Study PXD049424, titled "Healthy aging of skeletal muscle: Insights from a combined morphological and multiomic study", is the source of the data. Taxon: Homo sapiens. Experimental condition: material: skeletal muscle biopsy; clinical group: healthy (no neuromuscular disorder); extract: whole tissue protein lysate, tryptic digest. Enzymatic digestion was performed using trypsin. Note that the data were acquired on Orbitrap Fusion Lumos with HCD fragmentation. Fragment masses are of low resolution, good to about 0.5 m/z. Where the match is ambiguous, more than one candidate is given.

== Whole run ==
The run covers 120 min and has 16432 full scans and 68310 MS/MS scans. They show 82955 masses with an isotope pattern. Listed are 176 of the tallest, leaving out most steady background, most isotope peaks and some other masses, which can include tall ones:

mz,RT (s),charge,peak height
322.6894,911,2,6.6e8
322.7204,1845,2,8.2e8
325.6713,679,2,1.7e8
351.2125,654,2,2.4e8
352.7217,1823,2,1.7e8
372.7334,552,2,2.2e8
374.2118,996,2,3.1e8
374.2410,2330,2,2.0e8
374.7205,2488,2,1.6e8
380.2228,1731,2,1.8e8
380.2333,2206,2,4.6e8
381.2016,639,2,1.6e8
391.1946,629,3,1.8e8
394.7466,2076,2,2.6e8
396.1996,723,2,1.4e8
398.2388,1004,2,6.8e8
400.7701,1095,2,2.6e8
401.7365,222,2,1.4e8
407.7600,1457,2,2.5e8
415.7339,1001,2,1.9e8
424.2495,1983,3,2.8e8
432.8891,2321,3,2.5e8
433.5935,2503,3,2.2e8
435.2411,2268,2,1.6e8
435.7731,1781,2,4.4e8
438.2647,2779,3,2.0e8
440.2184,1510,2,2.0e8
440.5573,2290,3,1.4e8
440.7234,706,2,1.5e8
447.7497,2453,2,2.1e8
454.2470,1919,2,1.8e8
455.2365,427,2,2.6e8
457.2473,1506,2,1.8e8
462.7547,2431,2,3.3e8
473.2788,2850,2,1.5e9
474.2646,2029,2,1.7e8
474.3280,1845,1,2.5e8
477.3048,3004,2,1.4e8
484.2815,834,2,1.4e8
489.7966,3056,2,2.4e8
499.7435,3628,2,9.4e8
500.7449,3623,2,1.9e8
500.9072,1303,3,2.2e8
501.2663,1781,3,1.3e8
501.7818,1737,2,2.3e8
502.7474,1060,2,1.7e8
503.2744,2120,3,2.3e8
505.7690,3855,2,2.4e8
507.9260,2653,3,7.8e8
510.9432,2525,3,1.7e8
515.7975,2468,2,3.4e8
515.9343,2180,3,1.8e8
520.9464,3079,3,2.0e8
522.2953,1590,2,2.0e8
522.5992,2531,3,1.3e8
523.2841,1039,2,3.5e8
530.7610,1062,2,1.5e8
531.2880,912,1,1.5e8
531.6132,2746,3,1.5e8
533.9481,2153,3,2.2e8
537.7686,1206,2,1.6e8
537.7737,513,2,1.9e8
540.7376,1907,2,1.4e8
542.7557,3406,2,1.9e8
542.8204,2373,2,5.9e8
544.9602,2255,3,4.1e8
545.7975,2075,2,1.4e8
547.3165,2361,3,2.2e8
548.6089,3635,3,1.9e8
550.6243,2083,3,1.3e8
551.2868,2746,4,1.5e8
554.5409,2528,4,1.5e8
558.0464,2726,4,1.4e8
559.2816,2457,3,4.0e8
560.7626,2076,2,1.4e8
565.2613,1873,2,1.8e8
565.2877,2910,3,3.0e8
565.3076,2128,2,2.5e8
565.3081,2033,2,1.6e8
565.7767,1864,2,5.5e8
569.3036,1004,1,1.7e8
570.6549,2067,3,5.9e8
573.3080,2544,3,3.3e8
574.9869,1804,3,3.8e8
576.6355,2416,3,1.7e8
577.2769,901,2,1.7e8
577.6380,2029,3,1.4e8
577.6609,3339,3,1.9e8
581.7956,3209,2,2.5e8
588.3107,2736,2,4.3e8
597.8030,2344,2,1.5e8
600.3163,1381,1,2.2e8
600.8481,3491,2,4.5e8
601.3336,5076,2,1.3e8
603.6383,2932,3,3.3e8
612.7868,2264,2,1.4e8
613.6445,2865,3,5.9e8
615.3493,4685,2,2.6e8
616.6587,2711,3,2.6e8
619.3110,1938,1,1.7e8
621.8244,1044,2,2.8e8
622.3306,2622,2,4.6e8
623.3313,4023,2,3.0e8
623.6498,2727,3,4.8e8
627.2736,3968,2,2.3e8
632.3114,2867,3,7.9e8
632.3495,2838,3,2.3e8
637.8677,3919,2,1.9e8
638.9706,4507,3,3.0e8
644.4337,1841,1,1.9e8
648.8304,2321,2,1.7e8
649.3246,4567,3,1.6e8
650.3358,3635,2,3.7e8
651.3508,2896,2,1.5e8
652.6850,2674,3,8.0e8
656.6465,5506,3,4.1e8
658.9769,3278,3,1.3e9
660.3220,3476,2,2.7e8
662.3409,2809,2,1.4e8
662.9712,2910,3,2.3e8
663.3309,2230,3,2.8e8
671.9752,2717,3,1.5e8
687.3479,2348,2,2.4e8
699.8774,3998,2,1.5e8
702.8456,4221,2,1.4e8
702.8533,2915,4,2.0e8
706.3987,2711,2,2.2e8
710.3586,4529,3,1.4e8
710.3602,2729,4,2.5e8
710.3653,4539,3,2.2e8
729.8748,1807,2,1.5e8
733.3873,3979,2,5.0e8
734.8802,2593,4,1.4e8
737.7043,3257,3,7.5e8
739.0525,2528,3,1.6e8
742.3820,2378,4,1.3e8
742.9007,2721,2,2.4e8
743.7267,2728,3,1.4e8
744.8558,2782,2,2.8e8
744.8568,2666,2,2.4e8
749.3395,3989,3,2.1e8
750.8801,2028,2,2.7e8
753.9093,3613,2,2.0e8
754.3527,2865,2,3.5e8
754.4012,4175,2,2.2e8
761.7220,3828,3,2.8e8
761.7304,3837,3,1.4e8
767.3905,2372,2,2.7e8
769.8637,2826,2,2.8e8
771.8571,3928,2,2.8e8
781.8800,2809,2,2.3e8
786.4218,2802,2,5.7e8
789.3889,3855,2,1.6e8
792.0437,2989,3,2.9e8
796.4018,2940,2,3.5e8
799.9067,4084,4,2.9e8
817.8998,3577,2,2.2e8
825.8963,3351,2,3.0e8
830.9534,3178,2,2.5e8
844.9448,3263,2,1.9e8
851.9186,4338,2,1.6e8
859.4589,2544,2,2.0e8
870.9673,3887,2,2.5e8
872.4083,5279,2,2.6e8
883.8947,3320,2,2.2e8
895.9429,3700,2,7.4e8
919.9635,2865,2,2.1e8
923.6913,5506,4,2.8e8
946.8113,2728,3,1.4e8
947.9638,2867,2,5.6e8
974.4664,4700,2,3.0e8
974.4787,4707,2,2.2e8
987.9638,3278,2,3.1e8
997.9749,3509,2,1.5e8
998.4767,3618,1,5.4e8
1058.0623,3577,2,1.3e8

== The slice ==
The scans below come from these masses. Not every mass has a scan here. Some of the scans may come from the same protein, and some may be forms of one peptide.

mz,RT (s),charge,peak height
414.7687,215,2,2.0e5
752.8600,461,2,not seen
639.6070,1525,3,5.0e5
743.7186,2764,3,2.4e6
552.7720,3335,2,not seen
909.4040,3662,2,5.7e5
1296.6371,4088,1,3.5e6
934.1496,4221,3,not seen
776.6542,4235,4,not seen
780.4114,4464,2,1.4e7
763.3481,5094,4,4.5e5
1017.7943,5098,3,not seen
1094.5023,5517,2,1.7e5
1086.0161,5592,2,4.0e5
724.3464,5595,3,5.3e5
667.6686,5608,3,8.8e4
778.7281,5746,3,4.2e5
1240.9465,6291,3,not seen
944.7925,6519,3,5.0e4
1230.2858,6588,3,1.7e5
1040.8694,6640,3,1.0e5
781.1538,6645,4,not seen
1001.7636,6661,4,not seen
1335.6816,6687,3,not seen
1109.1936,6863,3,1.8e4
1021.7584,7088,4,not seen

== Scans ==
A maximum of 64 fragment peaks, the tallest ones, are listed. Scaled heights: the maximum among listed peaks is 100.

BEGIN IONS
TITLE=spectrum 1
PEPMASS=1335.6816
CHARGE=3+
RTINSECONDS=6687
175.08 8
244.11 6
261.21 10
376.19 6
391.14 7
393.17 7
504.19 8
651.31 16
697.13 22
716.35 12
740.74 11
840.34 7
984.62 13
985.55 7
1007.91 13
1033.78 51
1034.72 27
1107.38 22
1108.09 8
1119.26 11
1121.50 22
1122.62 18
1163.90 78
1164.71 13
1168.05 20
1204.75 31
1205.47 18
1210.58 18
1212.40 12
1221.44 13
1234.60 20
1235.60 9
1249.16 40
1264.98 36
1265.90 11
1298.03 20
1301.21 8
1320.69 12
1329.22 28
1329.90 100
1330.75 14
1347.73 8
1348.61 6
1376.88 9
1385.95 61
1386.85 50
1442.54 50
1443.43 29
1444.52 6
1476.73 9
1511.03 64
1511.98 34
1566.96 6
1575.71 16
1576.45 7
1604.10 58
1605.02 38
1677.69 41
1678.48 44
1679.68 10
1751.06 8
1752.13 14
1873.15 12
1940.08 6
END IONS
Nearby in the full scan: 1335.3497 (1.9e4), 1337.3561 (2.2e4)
Matched peaks:
175.08	y_1
261.21	b_2
376.19	b_3
504.19	b_4
651.31	b_5
697.13	y_11^2
716.35	y_6
740.74	y_12^2
984.62	b_8
1007.91	y_26^3
1033.78	y_18^2
1107.38	y_19^2
1121.50	b_9
1122.62	b_9 M+1
1163.90	y_20^2
1210.58	y_31^3
1212.40	y_21-H2O^2
1221.44	y_21^2
1234.60	b_10
1235.60	b_10 M+1
1264.98	y_22^2
1329.22	y_23^2
1347.73	b_11
1348.61	b_11 M+1
1376.88	y_24-H2O^2
1385.95	y_24^2
1442.54	y_25^2
1476.73	b_12
1511.03	y_26^2
1575.71	y_27^2
1604.10	y_28^2
1677.69	y_29^2
1751.06	y_30^2
Sequence: LFDQFFGEHLLESDLFPTSTSLSPFYLRPPSFLR with an M+1 precursor (0.85)
Source protein: Alpha-crystallin B chain (CRYAB, P02511)

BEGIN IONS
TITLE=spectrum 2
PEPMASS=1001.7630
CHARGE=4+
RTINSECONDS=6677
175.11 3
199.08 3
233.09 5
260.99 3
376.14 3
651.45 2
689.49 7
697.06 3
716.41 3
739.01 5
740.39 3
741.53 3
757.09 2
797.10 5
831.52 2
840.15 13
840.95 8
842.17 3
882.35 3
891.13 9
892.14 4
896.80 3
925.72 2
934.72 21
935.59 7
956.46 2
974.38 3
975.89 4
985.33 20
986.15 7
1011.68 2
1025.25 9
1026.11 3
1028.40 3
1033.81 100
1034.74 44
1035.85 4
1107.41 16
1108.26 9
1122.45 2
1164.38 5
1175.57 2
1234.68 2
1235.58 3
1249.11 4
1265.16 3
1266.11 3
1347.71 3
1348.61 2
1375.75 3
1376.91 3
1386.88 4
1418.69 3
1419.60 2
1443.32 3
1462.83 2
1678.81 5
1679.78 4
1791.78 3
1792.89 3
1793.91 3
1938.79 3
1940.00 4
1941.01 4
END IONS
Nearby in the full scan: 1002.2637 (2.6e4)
Matched peaks:
175.11	y_1
233.09	a_2
260.99	b_2
376.14	b_3
716.41	y_6
740.39	y_12^2
840.15	b_14^2 or y_14^2
891.13	y_15^2
934.72	y_16^2
985.33	y_8 or y_17^2
1025.25	y_18-NH3^2
1033.81	y_18^2
1107.41	y_19^2
1347.71	b_11
1348.61	b_11 M+1
1678.81	b_14
1791.78	b_15
1792.89	b_15 M+1
1938.79	b_16
Sequence: LFDQFFGEHLLESDLFPTSTSLSPFYLRPPSFLR (0.99)
Source protein: Alpha-crystallin B chain (CRYAB, P02511)

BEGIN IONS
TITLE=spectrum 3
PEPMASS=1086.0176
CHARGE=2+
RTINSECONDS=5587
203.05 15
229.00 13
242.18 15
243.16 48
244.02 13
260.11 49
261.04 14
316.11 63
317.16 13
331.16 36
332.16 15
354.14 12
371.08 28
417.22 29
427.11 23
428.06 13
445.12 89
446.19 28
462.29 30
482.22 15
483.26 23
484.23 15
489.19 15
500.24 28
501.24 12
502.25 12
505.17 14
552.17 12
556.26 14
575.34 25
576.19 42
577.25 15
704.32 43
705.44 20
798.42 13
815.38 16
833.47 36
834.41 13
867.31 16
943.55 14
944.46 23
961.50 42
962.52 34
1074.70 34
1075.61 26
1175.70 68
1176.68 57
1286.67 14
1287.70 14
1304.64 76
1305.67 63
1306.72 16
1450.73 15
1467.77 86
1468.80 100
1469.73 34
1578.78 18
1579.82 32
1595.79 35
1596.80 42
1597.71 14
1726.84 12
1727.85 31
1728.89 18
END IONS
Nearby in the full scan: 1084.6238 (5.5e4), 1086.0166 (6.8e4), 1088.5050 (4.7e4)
Matched peaks:
203.05	b_2
242.18	y_2-H2O
243.16	y_2-NH3
260.11	y_2
316.11	b_3
331.16	y_3
417.22	a_4
427.11	b_4-H2O
445.12	b_4
446.19	b_4 M+1
462.29	y_4
575.34	y_5
576.19	b_5
577.25	b_5 M+1
704.32	b_6 or y_6
798.42	y_13^2
815.38	y_7-H2O
833.47	y_7
834.41	y_7 M+1
867.31	b_7
943.55	y_8-H2O
944.46	y_8-NH3
961.50	y_8
1074.70	y_9
1075.61	y_9 M+1
1175.70	y_10
1176.68	y_10 M+1
1286.67	y_11-H2O
1304.64	y_11
1305.67	y_11 M+1
1450.73	y_12-NH3
1467.77	y_12
1578.78	y_13-NH3
1595.79	y_13
1596.80	b_13
1597.71	b_13 M+1
1726.84	y_14
Sequence: SDLEMQYETLQEELMALK (0.99)
Source protein: Keratin, type I cytoskeletal 9 (KRT9, P35527) (or a close relative), a common contaminant

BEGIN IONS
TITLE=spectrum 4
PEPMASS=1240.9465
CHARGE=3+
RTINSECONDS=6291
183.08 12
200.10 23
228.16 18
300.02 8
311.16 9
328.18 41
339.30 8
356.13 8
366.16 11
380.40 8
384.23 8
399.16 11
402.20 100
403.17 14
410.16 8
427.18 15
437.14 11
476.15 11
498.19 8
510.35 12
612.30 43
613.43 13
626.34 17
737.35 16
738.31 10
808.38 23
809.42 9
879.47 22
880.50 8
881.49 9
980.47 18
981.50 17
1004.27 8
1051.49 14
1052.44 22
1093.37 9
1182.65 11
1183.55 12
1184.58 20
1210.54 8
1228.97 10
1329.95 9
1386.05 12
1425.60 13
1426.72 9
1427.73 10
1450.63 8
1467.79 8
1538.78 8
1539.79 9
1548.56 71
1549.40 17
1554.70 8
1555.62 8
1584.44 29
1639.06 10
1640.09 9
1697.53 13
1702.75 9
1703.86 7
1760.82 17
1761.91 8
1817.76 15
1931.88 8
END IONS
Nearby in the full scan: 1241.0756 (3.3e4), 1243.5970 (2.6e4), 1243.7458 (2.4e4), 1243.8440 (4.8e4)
Matched peaks:
183.08	b_2-NH3
200.10	b_2
311.16	b_3-NH3
328.18	b_3
356.13	y_7^2
384.23	y_4-H2O
402.20	y_4
403.17	y_4 M+1
410.16	b_4-NH3
427.18	b_4
498.19	y_5-NH3
612.30	y_6
613.43	y_6 M+1
626.34	b_6
1210.54	b_11-NH3
1386.05	y_24^2
1450.63	y_13-NH3 or y_25^2
1467.79	y_13
1548.56	y_27^2
1697.53	y_30^2
1703.86	y_15
1760.82	b_15 or y_16
Sequence: AQQVQAPVELYSDW(diox)LTVGHVDEFMSFVPIPGTK (0.30)
Source protein: Protein-arginine deiminase type-2 (PADI2, Q9Y2J8), if the peptide is right

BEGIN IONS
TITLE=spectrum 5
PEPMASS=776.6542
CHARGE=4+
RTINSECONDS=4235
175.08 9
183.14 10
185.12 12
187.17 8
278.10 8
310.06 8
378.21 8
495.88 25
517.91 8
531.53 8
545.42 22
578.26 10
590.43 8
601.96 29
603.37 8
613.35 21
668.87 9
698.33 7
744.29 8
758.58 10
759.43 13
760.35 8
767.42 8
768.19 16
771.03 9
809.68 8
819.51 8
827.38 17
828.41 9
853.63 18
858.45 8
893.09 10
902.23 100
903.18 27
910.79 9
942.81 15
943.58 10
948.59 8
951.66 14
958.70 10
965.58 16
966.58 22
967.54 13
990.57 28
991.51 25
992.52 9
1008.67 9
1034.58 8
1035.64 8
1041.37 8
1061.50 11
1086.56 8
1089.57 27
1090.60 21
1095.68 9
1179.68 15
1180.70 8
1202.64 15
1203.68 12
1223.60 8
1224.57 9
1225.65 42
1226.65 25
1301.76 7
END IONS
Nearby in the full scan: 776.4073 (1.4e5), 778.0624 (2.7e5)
Matched peaks:
175.08	y_1
495.88	b_8^2
545.42	b_9^2
601.96	b_10^2 or y_15^3
613.35	y_10^2
698.33	b_6
759.43	y_12^2
827.38	b_7
828.41	b_7 M+1
853.63	y_14^2
893.09	y_15-H2O^2
902.23	y_15^2
951.66	y_16^2
990.57	b_8
991.51	y_8
992.52	y_8 M+1
1089.57	b_9
1090.60	b_9 M+1
1202.64	b_10
1225.65	y_10
1226.65	y_10 M+1
1301.76	b_11
Sequence: FRLPPSEYVIVPSTYEPHQEGEFILR (0.90)
Source protein: Calpain-3 (CAPN3, P20807)

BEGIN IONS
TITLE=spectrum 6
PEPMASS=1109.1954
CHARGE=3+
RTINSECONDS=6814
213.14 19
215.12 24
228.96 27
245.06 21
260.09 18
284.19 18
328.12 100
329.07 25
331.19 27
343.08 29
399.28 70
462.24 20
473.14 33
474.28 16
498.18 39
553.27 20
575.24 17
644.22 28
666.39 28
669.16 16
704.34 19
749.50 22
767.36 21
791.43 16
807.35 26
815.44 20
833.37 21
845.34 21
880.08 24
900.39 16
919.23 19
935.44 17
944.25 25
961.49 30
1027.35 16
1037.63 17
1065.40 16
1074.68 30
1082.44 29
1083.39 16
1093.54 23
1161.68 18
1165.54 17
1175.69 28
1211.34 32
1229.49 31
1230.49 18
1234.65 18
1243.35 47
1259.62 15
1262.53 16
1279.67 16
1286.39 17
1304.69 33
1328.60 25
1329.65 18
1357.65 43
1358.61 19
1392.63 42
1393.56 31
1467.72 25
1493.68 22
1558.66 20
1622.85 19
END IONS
Matched peaks:
260.09	y_2
331.19	y_3
462.24	y_4
553.27	b_5
575.24	y_5
666.39	b_6
704.34	y_6
767.36	b_7
791.43	b_14-H2O^2
815.44	y_7-H2O
833.37	y_7
961.49	y_8
1027.35	b_9
1074.68	y_9
1175.69	y_10
1304.69	y_11
1357.65	b_12
1358.61	b_12 M+1
1467.72	y_12
1493.68	y_25^2
Sequence: QVLDN(-nh3)LTMEKSDLEMQYETLQEELMALK (0.20); Q(-nh3)VLDNLTMEKSDLEMQYETLQEELMALK (0.15)
Localization is not certain.
Source protein: Keratin, type I cytoskeletal 9 (KRT9, P35527) (or a close relative), a common contaminant, if the peptide is right

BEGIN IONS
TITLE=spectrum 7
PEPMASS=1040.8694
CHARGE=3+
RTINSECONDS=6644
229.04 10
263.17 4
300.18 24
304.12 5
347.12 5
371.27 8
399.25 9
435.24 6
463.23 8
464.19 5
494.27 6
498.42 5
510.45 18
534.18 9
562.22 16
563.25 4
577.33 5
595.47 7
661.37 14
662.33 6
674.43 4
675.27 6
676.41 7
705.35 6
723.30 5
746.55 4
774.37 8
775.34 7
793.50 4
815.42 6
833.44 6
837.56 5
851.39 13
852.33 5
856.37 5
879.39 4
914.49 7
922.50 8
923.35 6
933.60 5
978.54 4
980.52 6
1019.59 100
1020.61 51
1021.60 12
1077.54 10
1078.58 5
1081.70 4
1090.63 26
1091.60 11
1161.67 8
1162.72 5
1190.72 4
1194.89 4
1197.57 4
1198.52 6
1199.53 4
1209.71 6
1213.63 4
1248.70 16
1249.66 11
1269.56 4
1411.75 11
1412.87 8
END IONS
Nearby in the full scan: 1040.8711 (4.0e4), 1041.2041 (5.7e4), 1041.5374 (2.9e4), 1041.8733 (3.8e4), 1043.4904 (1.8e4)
Matched peaks:
229.04	b_2
300.18	b_3
347.12	y_3
371.27	a_4
399.25	b_4
494.27	y_4
510.45	y_10^2
562.22	b_5
563.25	b_5 M+1
577.33	y_5-H2O
595.47	y_5
661.37	b_6
662.33	b_6 M+1
705.35	y_6-H2O
723.30	y_6
774.37	b_7
833.44	y_8-H2O
851.39	y_8
852.33	y_8 M+1
914.49	b_9-H2O
922.50	y_9
980.52	b_17^2
1019.59	y_10
1020.61	y_10 M+1
1077.54	b_10-H2O
1078.58	b_10-H2O M+1
1090.63	y_11
1091.60	y_11 M+1
1161.67	y_12
1162.72	y_12 M+1
1248.70	y_13
1249.66	y_13 M+1
1411.75	y_14
1412.87	y_14 M+1
Sequence: VEAVYVLGTYLWTDVYSAAPAGAQTFSLK (0.99)
Source protein: Protein-arginine deiminase type-2 (PADI2, Q9Y2J8)

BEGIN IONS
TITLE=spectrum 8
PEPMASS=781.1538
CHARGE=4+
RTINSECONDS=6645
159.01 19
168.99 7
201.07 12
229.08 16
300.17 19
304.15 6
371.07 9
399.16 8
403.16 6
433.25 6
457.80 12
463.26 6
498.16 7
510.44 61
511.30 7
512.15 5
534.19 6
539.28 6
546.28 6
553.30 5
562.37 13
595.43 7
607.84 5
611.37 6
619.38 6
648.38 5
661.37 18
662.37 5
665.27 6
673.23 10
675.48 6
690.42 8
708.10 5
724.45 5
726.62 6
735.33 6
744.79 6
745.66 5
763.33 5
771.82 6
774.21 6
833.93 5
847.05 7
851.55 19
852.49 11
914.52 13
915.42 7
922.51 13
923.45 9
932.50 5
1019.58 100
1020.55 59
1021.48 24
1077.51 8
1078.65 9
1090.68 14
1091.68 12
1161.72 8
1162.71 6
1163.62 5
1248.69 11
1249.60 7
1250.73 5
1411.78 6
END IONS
Matched peaks:
159.01	W immonium
201.07	a_2
229.08	b_2
300.17	b_3
399.16	b_4
510.44	y_10^2
562.37	b_5
595.43	y_5
661.37	b_6
662.37	b_6 M+1
851.55	y_8
852.49	y_8 M+1
914.52	b_9-H2O
915.42	b_9-H2O M+1
922.51	y_9
923.45	y_9 M+1
932.50	b_9
1019.58	y_10
1020.55	y_10 M+1
1077.51	b_10-H2O
1090.68	y_11
1091.68	y_11 M+1
1161.72	y_12
1162.71	y_12 M+1
1248.69	y_13
1249.60	y_13 M+1
1411.78	y_14
Sequence: VEAVYVLGTYLWTDVYSAAPAGAQTFSLK with an M+1 precursor (0.98)
Source protein: Protein-arginine deiminase type-2 (PADI2, Q9Y2J8)

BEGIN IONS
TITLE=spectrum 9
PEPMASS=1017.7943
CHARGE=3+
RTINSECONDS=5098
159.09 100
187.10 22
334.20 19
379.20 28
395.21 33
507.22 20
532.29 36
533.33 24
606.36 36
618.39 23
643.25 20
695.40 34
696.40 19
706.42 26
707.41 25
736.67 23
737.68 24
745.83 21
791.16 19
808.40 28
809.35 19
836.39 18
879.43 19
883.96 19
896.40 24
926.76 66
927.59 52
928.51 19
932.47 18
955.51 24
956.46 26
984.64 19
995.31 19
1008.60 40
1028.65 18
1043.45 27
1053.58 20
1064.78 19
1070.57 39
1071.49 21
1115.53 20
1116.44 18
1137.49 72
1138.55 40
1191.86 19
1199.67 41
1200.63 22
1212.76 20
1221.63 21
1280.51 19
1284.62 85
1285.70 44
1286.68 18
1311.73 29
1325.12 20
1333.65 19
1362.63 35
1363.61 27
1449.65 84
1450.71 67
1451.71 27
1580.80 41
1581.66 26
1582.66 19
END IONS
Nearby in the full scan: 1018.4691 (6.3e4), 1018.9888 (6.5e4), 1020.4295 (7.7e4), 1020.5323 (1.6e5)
Matched peaks:
159.09	W immonium
379.20	b_3
395.21	y_3
507.22	b_4
532.29	y_4
606.36	b_5
695.40	y_5
696.40	y_5 M+1
791.16	y_12^2
808.40	y_6 or a_7
836.39	b_7
883.96	y_13^2
926.76	b_15^2
955.51	y_7
1008.60	b_9
1053.58	y_8-NH3
1070.57	y_8
1071.49	y_8 M+1
1137.49	b_10
1138.55	b_10 M+1
1199.67	y_9
1200.63	y_9 M+1
1284.62	b_11
1285.70	b_11 M+1
1362.63	y_10
1363.61	y_10 M+1
1449.65	y_11
1450.71	y_11 M+1
1580.80	y_12
1581.66	y_12 M+1
Sequence: LQHQVTEDGEFWMSYEDFIYHFTK with an M+1 precursor (0.99)
Source protein: Calpain-3 (CAPN3, P20807)

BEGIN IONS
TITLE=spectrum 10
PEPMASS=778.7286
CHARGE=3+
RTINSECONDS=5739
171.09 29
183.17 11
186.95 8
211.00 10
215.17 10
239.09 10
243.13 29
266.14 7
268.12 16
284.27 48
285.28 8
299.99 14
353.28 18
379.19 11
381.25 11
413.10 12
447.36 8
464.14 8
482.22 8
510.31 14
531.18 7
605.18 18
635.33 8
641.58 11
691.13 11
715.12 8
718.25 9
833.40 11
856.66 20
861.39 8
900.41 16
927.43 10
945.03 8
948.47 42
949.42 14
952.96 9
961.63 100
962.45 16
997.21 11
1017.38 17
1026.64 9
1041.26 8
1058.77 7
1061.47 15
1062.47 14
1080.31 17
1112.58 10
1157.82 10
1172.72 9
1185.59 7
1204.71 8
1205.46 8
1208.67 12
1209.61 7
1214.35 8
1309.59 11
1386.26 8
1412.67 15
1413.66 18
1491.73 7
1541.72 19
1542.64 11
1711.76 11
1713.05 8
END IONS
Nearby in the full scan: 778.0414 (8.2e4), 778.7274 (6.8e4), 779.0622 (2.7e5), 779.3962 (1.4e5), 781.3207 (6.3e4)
Matched peaks:
171.09	b_2
284.27	y_2 or b_3
413.10	b_4
447.36	y_3
482.22	a_5
510.31	b_5
531.18	y_9^2
605.18	y_5 or y_10^2
641.58	y_17^3
718.25	y_6
833.40	y_7
856.66	y_15^2 or b_16-H2O^2
948.47	y_8
949.42	y_8 M+1
961.63	y_17^2
1061.47	y_9
1208.67	y_10
1209.61	y_10 M+1
1309.59	y_11
1412.67	y_12
1541.72	y_13
1542.64	y_13 M+1
1711.76	y_15
Sequence: GLLEPLGLECTFIDDISAYHK (0.90)
Source protein: Protein-arginine deiminase type-2 (PADI2, Q9Y2J8)

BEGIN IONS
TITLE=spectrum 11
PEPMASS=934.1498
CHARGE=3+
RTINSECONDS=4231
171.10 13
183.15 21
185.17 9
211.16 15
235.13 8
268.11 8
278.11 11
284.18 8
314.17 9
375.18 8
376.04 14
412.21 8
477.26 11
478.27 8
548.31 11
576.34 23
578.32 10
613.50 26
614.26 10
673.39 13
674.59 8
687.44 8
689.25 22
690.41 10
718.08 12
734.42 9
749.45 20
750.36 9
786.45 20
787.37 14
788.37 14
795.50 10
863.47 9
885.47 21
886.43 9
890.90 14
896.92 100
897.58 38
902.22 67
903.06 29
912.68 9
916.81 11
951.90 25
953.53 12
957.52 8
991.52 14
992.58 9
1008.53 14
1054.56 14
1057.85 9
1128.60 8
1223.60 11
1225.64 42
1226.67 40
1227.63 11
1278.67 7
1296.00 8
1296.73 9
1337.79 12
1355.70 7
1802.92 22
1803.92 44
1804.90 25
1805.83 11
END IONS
Compared with scan 5, the neutral mass is about 303.16 Da lighter. The peaks in common include that scan's y_8, y_10, y_10^2, y_15^2 and y_16^2. Moved by the same mass: scan 5's b_8 to 687.44 (b_6 here), b_9 to 786.45 (b_7 here).
Matched peaks:
183.15	a_2
211.16	b_2
548.31	y_4
613.50	y_10^2
687.44	b_6
734.42	y_6
786.45	b_7
863.47	y_7
896.92	y_23^3 or b_16-H2O^2
902.22	y_15^2
951.90	y_16^2
991.52	y_8
992.58	y_8 M+1
1057.85	y_18^2
1128.60	y_9
1225.64	y_10
1226.67	y_10 M+1
1296.00	y_22^2
1802.92	y_15
Sequence: LPPSEYVIVPSTYEPHQEGEFILR (0.90)
Source protein: Calpain-3 (CAPN3, P20807)

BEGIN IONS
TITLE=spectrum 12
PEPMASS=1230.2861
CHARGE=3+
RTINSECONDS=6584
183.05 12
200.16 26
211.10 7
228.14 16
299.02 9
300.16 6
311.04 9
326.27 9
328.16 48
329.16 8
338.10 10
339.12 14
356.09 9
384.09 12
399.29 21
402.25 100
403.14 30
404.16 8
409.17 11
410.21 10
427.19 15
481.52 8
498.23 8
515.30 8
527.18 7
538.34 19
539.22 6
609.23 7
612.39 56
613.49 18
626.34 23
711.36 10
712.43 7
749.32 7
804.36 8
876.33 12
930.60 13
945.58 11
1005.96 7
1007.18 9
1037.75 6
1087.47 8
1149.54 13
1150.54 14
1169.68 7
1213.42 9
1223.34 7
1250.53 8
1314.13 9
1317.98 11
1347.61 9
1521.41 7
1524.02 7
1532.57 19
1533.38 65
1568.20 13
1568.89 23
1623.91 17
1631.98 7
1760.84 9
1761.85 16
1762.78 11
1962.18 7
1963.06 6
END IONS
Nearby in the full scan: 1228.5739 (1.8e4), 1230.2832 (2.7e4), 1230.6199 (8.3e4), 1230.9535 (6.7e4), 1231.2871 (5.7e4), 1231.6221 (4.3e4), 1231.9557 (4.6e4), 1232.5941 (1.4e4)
Matched peaks:
183.05	b_2-NH3
200.16	b_2
328.16	b_3
399.29	a_4
402.25	y_4
403.14	y_4 M+1
409.17	b_4-H2O
427.19	b_4
498.23	y_5-NH3
515.30	y_5
538.34	b_5-NH3
539.22	b_5-NH3 M+1
609.23	b_6-NH3
612.39	y_6
613.49	y_6 M+1
626.34	b_6
711.36	y_7
804.36	b_8-H2O
930.60	y_17^2
945.58	y_9
1037.75	y_19^2
1532.57	y_27^2
1568.20	y_28^2
1631.98	y_29^2
1760.84	y_16
Sequence: AQQVQAPVELYSDWLTVGHVDEFMSFVPIPGTK (0.90)
Source protein: Protein-arginine deiminase type-2 (PADI2, Q9Y2J8)

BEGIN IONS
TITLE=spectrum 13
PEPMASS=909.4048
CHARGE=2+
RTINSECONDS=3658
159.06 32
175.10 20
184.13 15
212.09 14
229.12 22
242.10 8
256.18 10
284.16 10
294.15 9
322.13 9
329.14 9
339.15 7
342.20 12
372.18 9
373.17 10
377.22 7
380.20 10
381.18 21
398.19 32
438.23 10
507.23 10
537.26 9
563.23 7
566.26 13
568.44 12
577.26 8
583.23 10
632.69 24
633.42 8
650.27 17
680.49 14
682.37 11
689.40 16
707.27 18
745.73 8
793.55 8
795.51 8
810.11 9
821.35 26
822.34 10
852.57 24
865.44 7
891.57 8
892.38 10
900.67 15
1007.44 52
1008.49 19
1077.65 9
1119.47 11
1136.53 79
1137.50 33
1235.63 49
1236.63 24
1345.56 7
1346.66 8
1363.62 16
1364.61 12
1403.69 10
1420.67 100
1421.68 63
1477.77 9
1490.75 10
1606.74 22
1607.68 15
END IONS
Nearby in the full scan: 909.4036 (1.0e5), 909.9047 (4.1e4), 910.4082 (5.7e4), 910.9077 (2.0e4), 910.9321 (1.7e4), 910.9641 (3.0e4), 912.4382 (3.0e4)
Matched peaks:
159.06	W immonium
175.10	y_1
184.13	a_2
212.09	b_2
377.22	y_3
380.20	b_3-H2O
381.18	b_3-NH3
398.19	b_3
438.23	b_4-NH3
563.23	y_4
566.26	b_5-NH3
583.23	b_5
650.27	y_5
682.37	b_6
689.40	y_6-H2O
707.27	y_6
793.55	b_7-H2O
821.35	y_7
822.34	y_7 M+1
852.57	y_14^2
900.67	p-H2O^2
1007.44	y_8
1008.49	y_8 M+1
1119.47	y_9-NH3
1136.53	y_9
1137.50	y_9 M+1
1235.63	y_10
1236.63	y_10 M+1
1345.56	y_11-H2O
1346.66	y_11-NH3
1363.62	y_11
1364.61	y_11 M+1
1403.69	y_12-NH3
1420.67	y_12
1421.68	y_12 M+1
1606.74	y_13
1607.68	y_13 M+1
Sequence: NPWGQVEWNGSWSDR (0.99)
Source protein: Calpain-3 (CAPN3, P20807)

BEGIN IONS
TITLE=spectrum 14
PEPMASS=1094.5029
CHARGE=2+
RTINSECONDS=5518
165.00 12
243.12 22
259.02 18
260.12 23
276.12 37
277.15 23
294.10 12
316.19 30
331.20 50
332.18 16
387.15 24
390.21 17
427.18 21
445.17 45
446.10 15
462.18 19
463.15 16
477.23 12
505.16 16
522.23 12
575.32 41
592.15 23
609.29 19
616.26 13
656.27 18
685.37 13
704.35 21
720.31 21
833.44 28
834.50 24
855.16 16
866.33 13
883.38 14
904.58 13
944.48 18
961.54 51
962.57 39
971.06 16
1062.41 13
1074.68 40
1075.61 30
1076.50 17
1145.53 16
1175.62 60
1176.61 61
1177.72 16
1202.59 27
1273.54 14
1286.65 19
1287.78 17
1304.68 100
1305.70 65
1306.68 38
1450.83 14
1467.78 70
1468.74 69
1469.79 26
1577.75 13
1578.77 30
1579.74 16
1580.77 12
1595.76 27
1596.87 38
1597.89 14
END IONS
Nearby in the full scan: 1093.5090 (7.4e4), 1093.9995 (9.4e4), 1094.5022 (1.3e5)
Compared with scan 3, the neutral mass is about 16.97 Da heavier. Recurring here: that scan's b_3, b_4, y_2, y_3, y_4, y_5 and y_7.
Matched peaks:
243.12	y_2-NH3
260.12	y_2
316.19	b_3
331.20	y_3
427.18	b_4-H2O
445.17	b_4
446.10	b_4 M+1
462.18	y_4
575.32	y_5
592.15	b_5
704.35	y_6
720.31	b_6
833.44	y_7
866.33	b_7-NH3
883.38	b_7
944.48	y_8-H2O
1075.61	y_9
1076.50	y_9 M+1
1176.61	y_10
1177.72	y_10 M+1
1305.70	y_11
1306.68	y_11 M+1
1468.74	y_12
1469.79	y_12 M+1
1578.77	y_13-H2O
1596.87	y_13
1597.89	y_13 M+1
Sequence: SDLEM(ox)QYETLQ(deam)EELMALK (0.65); SDLEM(ox)QYETLQEELMALK with an M+1 precursor (0.25)
Source protein: Keratin, type I cytoskeletal 9 (KRT9, P35527) (or a close relative), a common contaminant

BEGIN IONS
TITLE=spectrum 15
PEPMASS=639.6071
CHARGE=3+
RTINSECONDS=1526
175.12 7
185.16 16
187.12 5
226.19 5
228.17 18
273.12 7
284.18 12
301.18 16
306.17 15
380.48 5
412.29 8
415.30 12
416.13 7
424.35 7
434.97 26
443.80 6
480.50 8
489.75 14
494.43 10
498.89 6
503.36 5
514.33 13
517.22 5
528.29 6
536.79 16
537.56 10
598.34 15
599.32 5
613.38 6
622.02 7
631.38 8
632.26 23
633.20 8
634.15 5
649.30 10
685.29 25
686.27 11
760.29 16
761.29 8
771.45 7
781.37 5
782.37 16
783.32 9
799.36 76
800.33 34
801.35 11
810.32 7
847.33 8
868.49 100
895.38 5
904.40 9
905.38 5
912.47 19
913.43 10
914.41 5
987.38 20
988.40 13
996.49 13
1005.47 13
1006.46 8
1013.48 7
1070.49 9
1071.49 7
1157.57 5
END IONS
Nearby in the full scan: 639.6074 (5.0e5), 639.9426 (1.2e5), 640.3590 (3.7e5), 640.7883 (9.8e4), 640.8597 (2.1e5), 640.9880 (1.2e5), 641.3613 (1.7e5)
Matched peaks:
175.12	y_1
273.12	a_2
301.18	b_2
306.17	y_2
424.35	b_7^2
443.80	b_8-H2O^2
494.43	b_9-H2O^2
503.36	b_9^2
517.22	b_4
598.34	y_4
599.32	y_4 M+1
632.26	b_5
633.20	b_5 M+1
685.29	y_5
686.27	y_5 M+1
760.29	b_6
761.29	b_6 M+1
781.37	y_6-H2O
782.37	y_6-NH3
783.32	y_6-NH3 M+1
799.36	y_6
800.33	y_6 M+1
847.33	b_7
895.38	y_7-NH3
904.40	b_8
905.38	b_8 M+1
912.47	y_7
913.43	y_7 M+1
987.38	b_9-H2O
988.40	b_9-H2O M+1
996.49	y_8-NH3
1005.47	b_9
1006.46	b_9 M+1
1013.48	y_8
1070.49	y_9
1071.49	y_9 M+1
1157.57	y_10
Sequence: HYDTDQSGTINSYEMR (0.99)
Source protein: Calpain-3 (CAPN3, P20807)

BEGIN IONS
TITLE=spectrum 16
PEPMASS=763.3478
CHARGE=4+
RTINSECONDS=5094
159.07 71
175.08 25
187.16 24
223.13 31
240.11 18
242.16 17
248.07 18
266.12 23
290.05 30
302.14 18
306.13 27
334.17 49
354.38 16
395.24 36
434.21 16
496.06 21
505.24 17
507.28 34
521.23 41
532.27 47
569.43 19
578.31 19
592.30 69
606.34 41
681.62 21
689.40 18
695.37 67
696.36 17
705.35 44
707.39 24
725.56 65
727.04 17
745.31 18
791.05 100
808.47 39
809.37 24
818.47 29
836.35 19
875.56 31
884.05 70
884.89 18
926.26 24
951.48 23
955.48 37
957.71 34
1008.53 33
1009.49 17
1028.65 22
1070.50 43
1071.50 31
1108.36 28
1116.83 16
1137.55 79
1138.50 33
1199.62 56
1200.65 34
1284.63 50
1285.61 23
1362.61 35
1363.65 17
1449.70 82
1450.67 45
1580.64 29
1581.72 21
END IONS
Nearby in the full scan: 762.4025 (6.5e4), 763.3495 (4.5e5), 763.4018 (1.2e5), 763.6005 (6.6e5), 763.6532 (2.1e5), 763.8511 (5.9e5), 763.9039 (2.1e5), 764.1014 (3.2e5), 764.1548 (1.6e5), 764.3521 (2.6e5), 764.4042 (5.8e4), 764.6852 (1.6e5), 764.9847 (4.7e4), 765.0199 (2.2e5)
Matched peaks:
159.07	W immonium
242.16	b_2
248.07	y_2
354.38	b_6^2
395.24	y_3
507.28	b_4
532.27	y_4
569.43	b_10^2
578.31	a_5
606.34	b_5
681.62	y_15^3 or y_10^2
689.40	b_6-H2O
695.37	y_5
696.36	y_5 M+1
707.39	b_6
725.56	y_11^2
727.04	b_12-H2O^2
791.05	y_12^2
808.47	y_6
809.37	y_6 M+1
818.47	b_7-H2O
884.05	y_13^2
926.26	b_15^2
951.48	b_8
955.48	y_7
957.71	y_14^2
1008.53	b_9
1009.49	b_9 M+1
1070.50	y_8
1071.50	y_8 M+1
1108.36	y_17^2
1137.55	b_10
1138.50	b_10 M+1
1199.62	y_9
1200.65	y_9 M+1
1284.63	b_11
1285.61	b_11 M+1
1362.61	y_10
1363.65	y_10 M+1
1449.70	y_11
1450.67	y_11 M+1
1580.64	y_12
1581.72	y_12 M+1
Sequence: LQHQVTEDGEFWMSYEDFIYHFTK (0.99)
Source protein: Calpain-3 (CAPN3, P20807)

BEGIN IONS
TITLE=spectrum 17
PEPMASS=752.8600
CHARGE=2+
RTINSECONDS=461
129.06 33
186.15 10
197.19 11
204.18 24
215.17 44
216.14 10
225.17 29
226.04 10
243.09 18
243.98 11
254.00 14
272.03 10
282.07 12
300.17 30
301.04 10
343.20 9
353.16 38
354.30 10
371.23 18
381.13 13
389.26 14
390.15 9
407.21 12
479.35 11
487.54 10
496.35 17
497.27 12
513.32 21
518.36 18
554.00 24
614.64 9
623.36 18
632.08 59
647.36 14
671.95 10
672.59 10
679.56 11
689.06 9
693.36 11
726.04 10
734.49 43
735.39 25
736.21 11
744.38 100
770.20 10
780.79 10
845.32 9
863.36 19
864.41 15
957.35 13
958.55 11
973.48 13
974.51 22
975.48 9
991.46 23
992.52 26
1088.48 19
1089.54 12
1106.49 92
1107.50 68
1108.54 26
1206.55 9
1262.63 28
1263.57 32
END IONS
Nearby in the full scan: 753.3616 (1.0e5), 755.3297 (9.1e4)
Matched peaks:
129.06	y_1-H2O
186.15	y_2-H2O
204.18	y_2
215.17	a_2
225.17	b_2-H2O
243.09	b_2
282.07	b_3-H2O
300.17	b_3
371.23	a_4 or y_4-H2O
381.13	b_4-H2O
389.26	y_4
496.35	y_9^2 or b_5-H2O
518.36	y_5
554.00	y_10^2
632.08	y_12^2
647.36	y_6
734.49	y_7
735.39	y_7 M+1
863.36	y_8
973.48	y_9-H2O
991.46	y_9
1088.48	y_10-H2O or a_10
1106.49	y_10
1107.50	y_10 M+1
1262.63	y_12
Sequence: ELGVDQESEEGKGK (0.99)
Source protein: Calpain-3 (CAPN3, P20807)

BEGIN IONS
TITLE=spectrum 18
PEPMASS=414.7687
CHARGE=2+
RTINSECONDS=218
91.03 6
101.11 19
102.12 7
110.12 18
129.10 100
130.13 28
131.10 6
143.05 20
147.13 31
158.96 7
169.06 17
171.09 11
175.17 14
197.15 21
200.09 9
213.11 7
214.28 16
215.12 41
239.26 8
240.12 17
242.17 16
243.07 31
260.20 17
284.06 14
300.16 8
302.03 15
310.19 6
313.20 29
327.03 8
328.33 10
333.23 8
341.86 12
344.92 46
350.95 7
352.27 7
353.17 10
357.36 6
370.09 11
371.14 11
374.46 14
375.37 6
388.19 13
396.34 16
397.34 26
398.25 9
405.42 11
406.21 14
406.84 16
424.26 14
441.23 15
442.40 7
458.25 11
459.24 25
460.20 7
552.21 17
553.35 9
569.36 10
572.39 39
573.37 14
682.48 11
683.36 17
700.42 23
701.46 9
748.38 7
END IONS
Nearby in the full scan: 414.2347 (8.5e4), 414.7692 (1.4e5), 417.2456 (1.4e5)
Matched peaks:
101.11	a_1
129.10	y_1-H2O
147.13	y_1
239.26	b_2-H2O
240.12	b_2-NH3
242.17	y_2-H2O
260.20	y_2
350.95	y_6^2
352.27	b_3-H2O
353.17	b_3-NH3
388.19	y_3
424.26	b_4-NH3
441.23	b_4
459.24	y_4
460.20	y_4 M+1
569.36	b_5
572.39	y_5
573.37	y_5 M+1
682.48	b_6
683.36	y_6-NH3
700.42	y_6
701.46	y_6 M+1
Sequence: KQLAQIK (0.90)

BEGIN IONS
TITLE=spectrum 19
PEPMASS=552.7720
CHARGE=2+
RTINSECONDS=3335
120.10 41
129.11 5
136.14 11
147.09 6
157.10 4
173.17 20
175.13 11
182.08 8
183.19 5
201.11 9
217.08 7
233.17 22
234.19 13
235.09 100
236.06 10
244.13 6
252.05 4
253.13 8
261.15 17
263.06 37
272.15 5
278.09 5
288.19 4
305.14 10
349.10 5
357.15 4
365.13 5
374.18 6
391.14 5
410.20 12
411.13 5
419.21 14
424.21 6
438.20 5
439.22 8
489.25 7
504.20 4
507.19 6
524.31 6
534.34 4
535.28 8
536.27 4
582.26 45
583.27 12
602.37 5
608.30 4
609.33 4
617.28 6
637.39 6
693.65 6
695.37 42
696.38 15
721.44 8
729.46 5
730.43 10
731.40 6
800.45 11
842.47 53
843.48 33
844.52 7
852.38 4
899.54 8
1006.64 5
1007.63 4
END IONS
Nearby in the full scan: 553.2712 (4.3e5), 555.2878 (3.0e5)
Matched peaks:
120.10	F immonium
129.11	y_1-H2O
136.14	Y immonium
147.09	y_1
201.11	y_4-H2O^2
217.08	y_2-NH3
234.19	y_2
235.09	a_2
263.06	b_2
288.19	y_3-NH3
305.14	y_3
410.20	b_3
419.21	y_4
582.26	y_5
583.27	y_5 M+1
695.37	y_6
696.38	y_6 M+1
800.45	b_6
842.47	y_7
843.48	y_7 M+1
Sequence: DFFLYNASK (0.99)
Source protein: Calpain-3 (CAPN3, P20807)

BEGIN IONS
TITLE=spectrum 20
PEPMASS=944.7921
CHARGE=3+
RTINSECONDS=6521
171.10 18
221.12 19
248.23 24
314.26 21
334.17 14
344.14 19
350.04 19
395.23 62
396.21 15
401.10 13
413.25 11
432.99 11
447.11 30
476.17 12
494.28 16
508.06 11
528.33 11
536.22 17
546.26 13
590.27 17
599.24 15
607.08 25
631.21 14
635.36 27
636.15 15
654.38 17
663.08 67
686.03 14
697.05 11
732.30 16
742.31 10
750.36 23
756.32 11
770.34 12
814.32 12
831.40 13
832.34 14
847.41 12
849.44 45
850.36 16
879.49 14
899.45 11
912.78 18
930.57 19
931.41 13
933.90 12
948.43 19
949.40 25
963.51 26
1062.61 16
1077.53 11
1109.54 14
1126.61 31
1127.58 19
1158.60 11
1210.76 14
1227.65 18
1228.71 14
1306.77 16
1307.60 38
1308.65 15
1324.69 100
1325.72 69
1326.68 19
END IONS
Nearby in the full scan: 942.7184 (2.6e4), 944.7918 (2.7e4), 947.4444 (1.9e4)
Matched peaks:
221.12	b_2
248.23	y_2
350.04	b_3
395.23	y_3
396.21	y_3 M+1
494.28	y_4
536.22	b_4
635.36	b_5
663.08	y_11^2
732.30	b_6-H2O
750.36	b_6
831.40	b_7-H2O or y_7-H2O
849.44	y_7 or b_7
948.43	b_8
963.51	y_8
1109.54	y_9-NH3
1126.61	y_9
1127.58	y_9 M+1
1158.60	b_10-H2O
1227.65	y_10
1228.71	y_10 M+1
1324.69	y_11
1325.72	y_11 M+1
Sequence: YGEWVDVVIDDCLPTYNNQLVFTK with an M+1 precursor (0.90)
Source protein: Calpain-3 (CAPN3, P20807)

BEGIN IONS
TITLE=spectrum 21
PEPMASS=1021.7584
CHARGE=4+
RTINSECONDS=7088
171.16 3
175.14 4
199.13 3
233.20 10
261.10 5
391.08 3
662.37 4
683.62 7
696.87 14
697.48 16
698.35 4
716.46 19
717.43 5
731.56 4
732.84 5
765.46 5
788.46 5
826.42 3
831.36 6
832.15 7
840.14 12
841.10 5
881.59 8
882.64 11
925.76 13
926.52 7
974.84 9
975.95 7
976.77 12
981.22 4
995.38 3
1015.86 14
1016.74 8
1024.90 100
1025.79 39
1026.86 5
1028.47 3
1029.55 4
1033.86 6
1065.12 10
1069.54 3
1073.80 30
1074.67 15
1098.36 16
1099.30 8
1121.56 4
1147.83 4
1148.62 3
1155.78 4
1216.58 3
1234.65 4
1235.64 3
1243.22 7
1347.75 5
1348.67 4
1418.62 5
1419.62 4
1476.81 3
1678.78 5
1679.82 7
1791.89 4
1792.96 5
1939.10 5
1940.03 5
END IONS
Relative to scan 2, this peptide measures about 79.98 Da heavier. The peaks in common include scan 2's b_2, b_11, b_14, b_15, b_16, y_1 and y_6. Moved by the same mass, divided by the ion's charge: scan 2's y_16^2 to 974.84, y_18^2 to 1073.80.
Matched peaks:
175.14	y_1
233.20	a_2
261.10	b_2
696.87	y_11^2
716.46	y_6
717.43	y_6 M+1
731.56	y_12-H3PO4^2
840.14	b_14^2
925.76	y_16-H3PO4^2
974.84	y_16^2
1015.86	y_17-H2O^2
1024.90	y_17^2
1073.80	y_18^2
1098.36	y_19-H3PO4^2
1121.56	b_9
1216.58	b_10-H2O
1234.65	b_10
1235.64	b_10 M+1
1347.75	b_11
1348.67	b_11 M+1
1476.81	b_12
1678.78	b_14
1679.82	b_14 M+1
1791.89	b_15
1792.96	b_15 M+1
1939.10	b_16
1940.03	b_16 M+1
Sequence: LFDQFFGEHLLESDLFPTSTSLS(ph)PFYLRPPSFLR (0.90)
Source protein: Alpha-crystallin B chain (CRYAB, P02511)

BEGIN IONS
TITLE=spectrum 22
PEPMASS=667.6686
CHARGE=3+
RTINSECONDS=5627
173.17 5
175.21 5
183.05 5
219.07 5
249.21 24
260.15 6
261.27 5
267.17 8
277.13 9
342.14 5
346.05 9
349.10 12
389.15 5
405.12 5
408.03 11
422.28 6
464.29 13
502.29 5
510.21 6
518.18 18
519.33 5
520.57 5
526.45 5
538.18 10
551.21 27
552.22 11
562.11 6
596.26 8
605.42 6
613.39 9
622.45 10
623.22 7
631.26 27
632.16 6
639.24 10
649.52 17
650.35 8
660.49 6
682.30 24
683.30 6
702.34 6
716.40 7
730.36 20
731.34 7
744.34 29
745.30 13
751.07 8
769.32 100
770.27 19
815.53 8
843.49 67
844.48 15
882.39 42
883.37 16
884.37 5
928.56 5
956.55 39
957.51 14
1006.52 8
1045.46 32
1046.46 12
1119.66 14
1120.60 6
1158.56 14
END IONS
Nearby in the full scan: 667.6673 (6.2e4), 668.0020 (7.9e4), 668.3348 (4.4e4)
Matched peaks:
175.21	y_3^2
349.10	y_3
464.29	y_4
502.29	b_5
551.21	y_5
552.22	y_5 M+1
613.39	b_6-H2O
631.26	b_6
632.16	b_6 M+1
660.49	b_12^2
682.30	y_6
683.30	y_6 M+1
716.40	a_7
744.34	b_7
745.30	b_7 M+1
769.32	y_7
770.27	y_7 M+1
843.49	b_8
844.48	b_8 M+1
882.39	y_8
883.37	y_8 M+1
956.55	b_9
957.51	b_9 M+1
1045.46	y_9
1046.46	y_9 M+1
1119.66	b_10
1120.60	b_10 M+1
1158.56	y_10
Sequence: LPAGYEIVLYISMSDSDK (0.99)
Source protein: Protein-arginine deiminase type-2 (PADI2, Q9Y2J8)

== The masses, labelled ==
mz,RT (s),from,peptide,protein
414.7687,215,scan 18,KQLAQIK,-
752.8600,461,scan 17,ELGVDQESEEGKGK,CAPN3
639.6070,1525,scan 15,HYDTDQSGTINSYEMR,CAPN3
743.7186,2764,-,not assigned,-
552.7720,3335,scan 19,DFFLYNASK,CAPN3
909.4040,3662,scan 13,NPWGQVEWNGSWSDR,CAPN3
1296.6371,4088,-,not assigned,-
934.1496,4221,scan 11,LPPSEYVIVPSTYEPHQEGEFILR,CAPN3
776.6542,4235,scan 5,FRLPPSEYVIVPSTYEPHQEGEFILR,CAPN3
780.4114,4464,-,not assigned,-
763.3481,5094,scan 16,LQHQVTEDGEFWMSYEDFIYHFTK,CAPN3
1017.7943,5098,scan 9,LQHQVTEDGEFWMSYEDFIYHFTK with an M+1 precursor,CAPN3
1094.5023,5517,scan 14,SDLEM(ox)QYETLQ(deam)EELMALK (modification uncertain),"KRT9 (or a close relative), a contaminant"
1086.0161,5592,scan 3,SDLEMQYETLQEELMALK,"KRT9 (or a close relative), a contaminant"
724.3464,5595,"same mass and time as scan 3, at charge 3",SDLEMQYETLQEELMALK,"KRT9 (or a close relative), a contaminant"
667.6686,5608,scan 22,LPAGYEIVLYISMSDSDK,PADI2
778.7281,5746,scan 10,GLLEPLGLECTFIDDISAYHK,PADI2
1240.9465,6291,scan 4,AQQVQAPVELYSDW(diox)LTVGHVDEFMSFVPIPGTK (only a guess),"PADI2, if the peptide is right"
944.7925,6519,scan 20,YGEWVDVVIDDCLPTYNNQLVFTK with an M+1 precursor,CAPN3
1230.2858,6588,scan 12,AQQVQAPVELYSDWLTVGHVDEFMSFVPIPGTK,PADI2
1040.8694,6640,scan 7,VEAVYVLGTYLWTDVYSAAPAGAQTFSLK,PADI2
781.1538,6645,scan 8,VEAVYVLGTYLWTDVYSAAPAGAQTFSLK with an M+1 precursor,PADI2
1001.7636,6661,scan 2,LFDQFFGEHLLESDLFPTSTSLSPFYLRPPSFLR,CRYAB
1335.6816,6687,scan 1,LFDQFFGEHLLESDLFPTSTSLSPFYLRPPSFLR with an M+1 precursor,CRYAB
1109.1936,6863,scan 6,QVLDN(-nh3)LTMEKSDLEMQYETLQEELMALK (only a guess),"KRT9 (or a close relative), a contaminant, if the peptide is right"
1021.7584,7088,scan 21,LFDQFFGEHLLESDLFPTSTSLS(ph)PFYLRPPSFLR,CRYAB

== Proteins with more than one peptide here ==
- Scans 5, 9, 11, 13, 15, 16, 17, 19 and 20: 8 peptides of Calpain-3 (CAPN3, P20807). These scans cover residues 170-193, 358-372, 387-410, 523-531, 547-572, 614-627 and 733-748 of its 821 residues.
- Scans 7, 8, 10, 12 and 22: 4 peptides of Protein-arginine deiminase type-2 (PADI2, Q9Y2J8). These scans cover residues 15-43, 194-211, 453-485 and 620-640 of its 665 residues. Scan 4 may belong here too.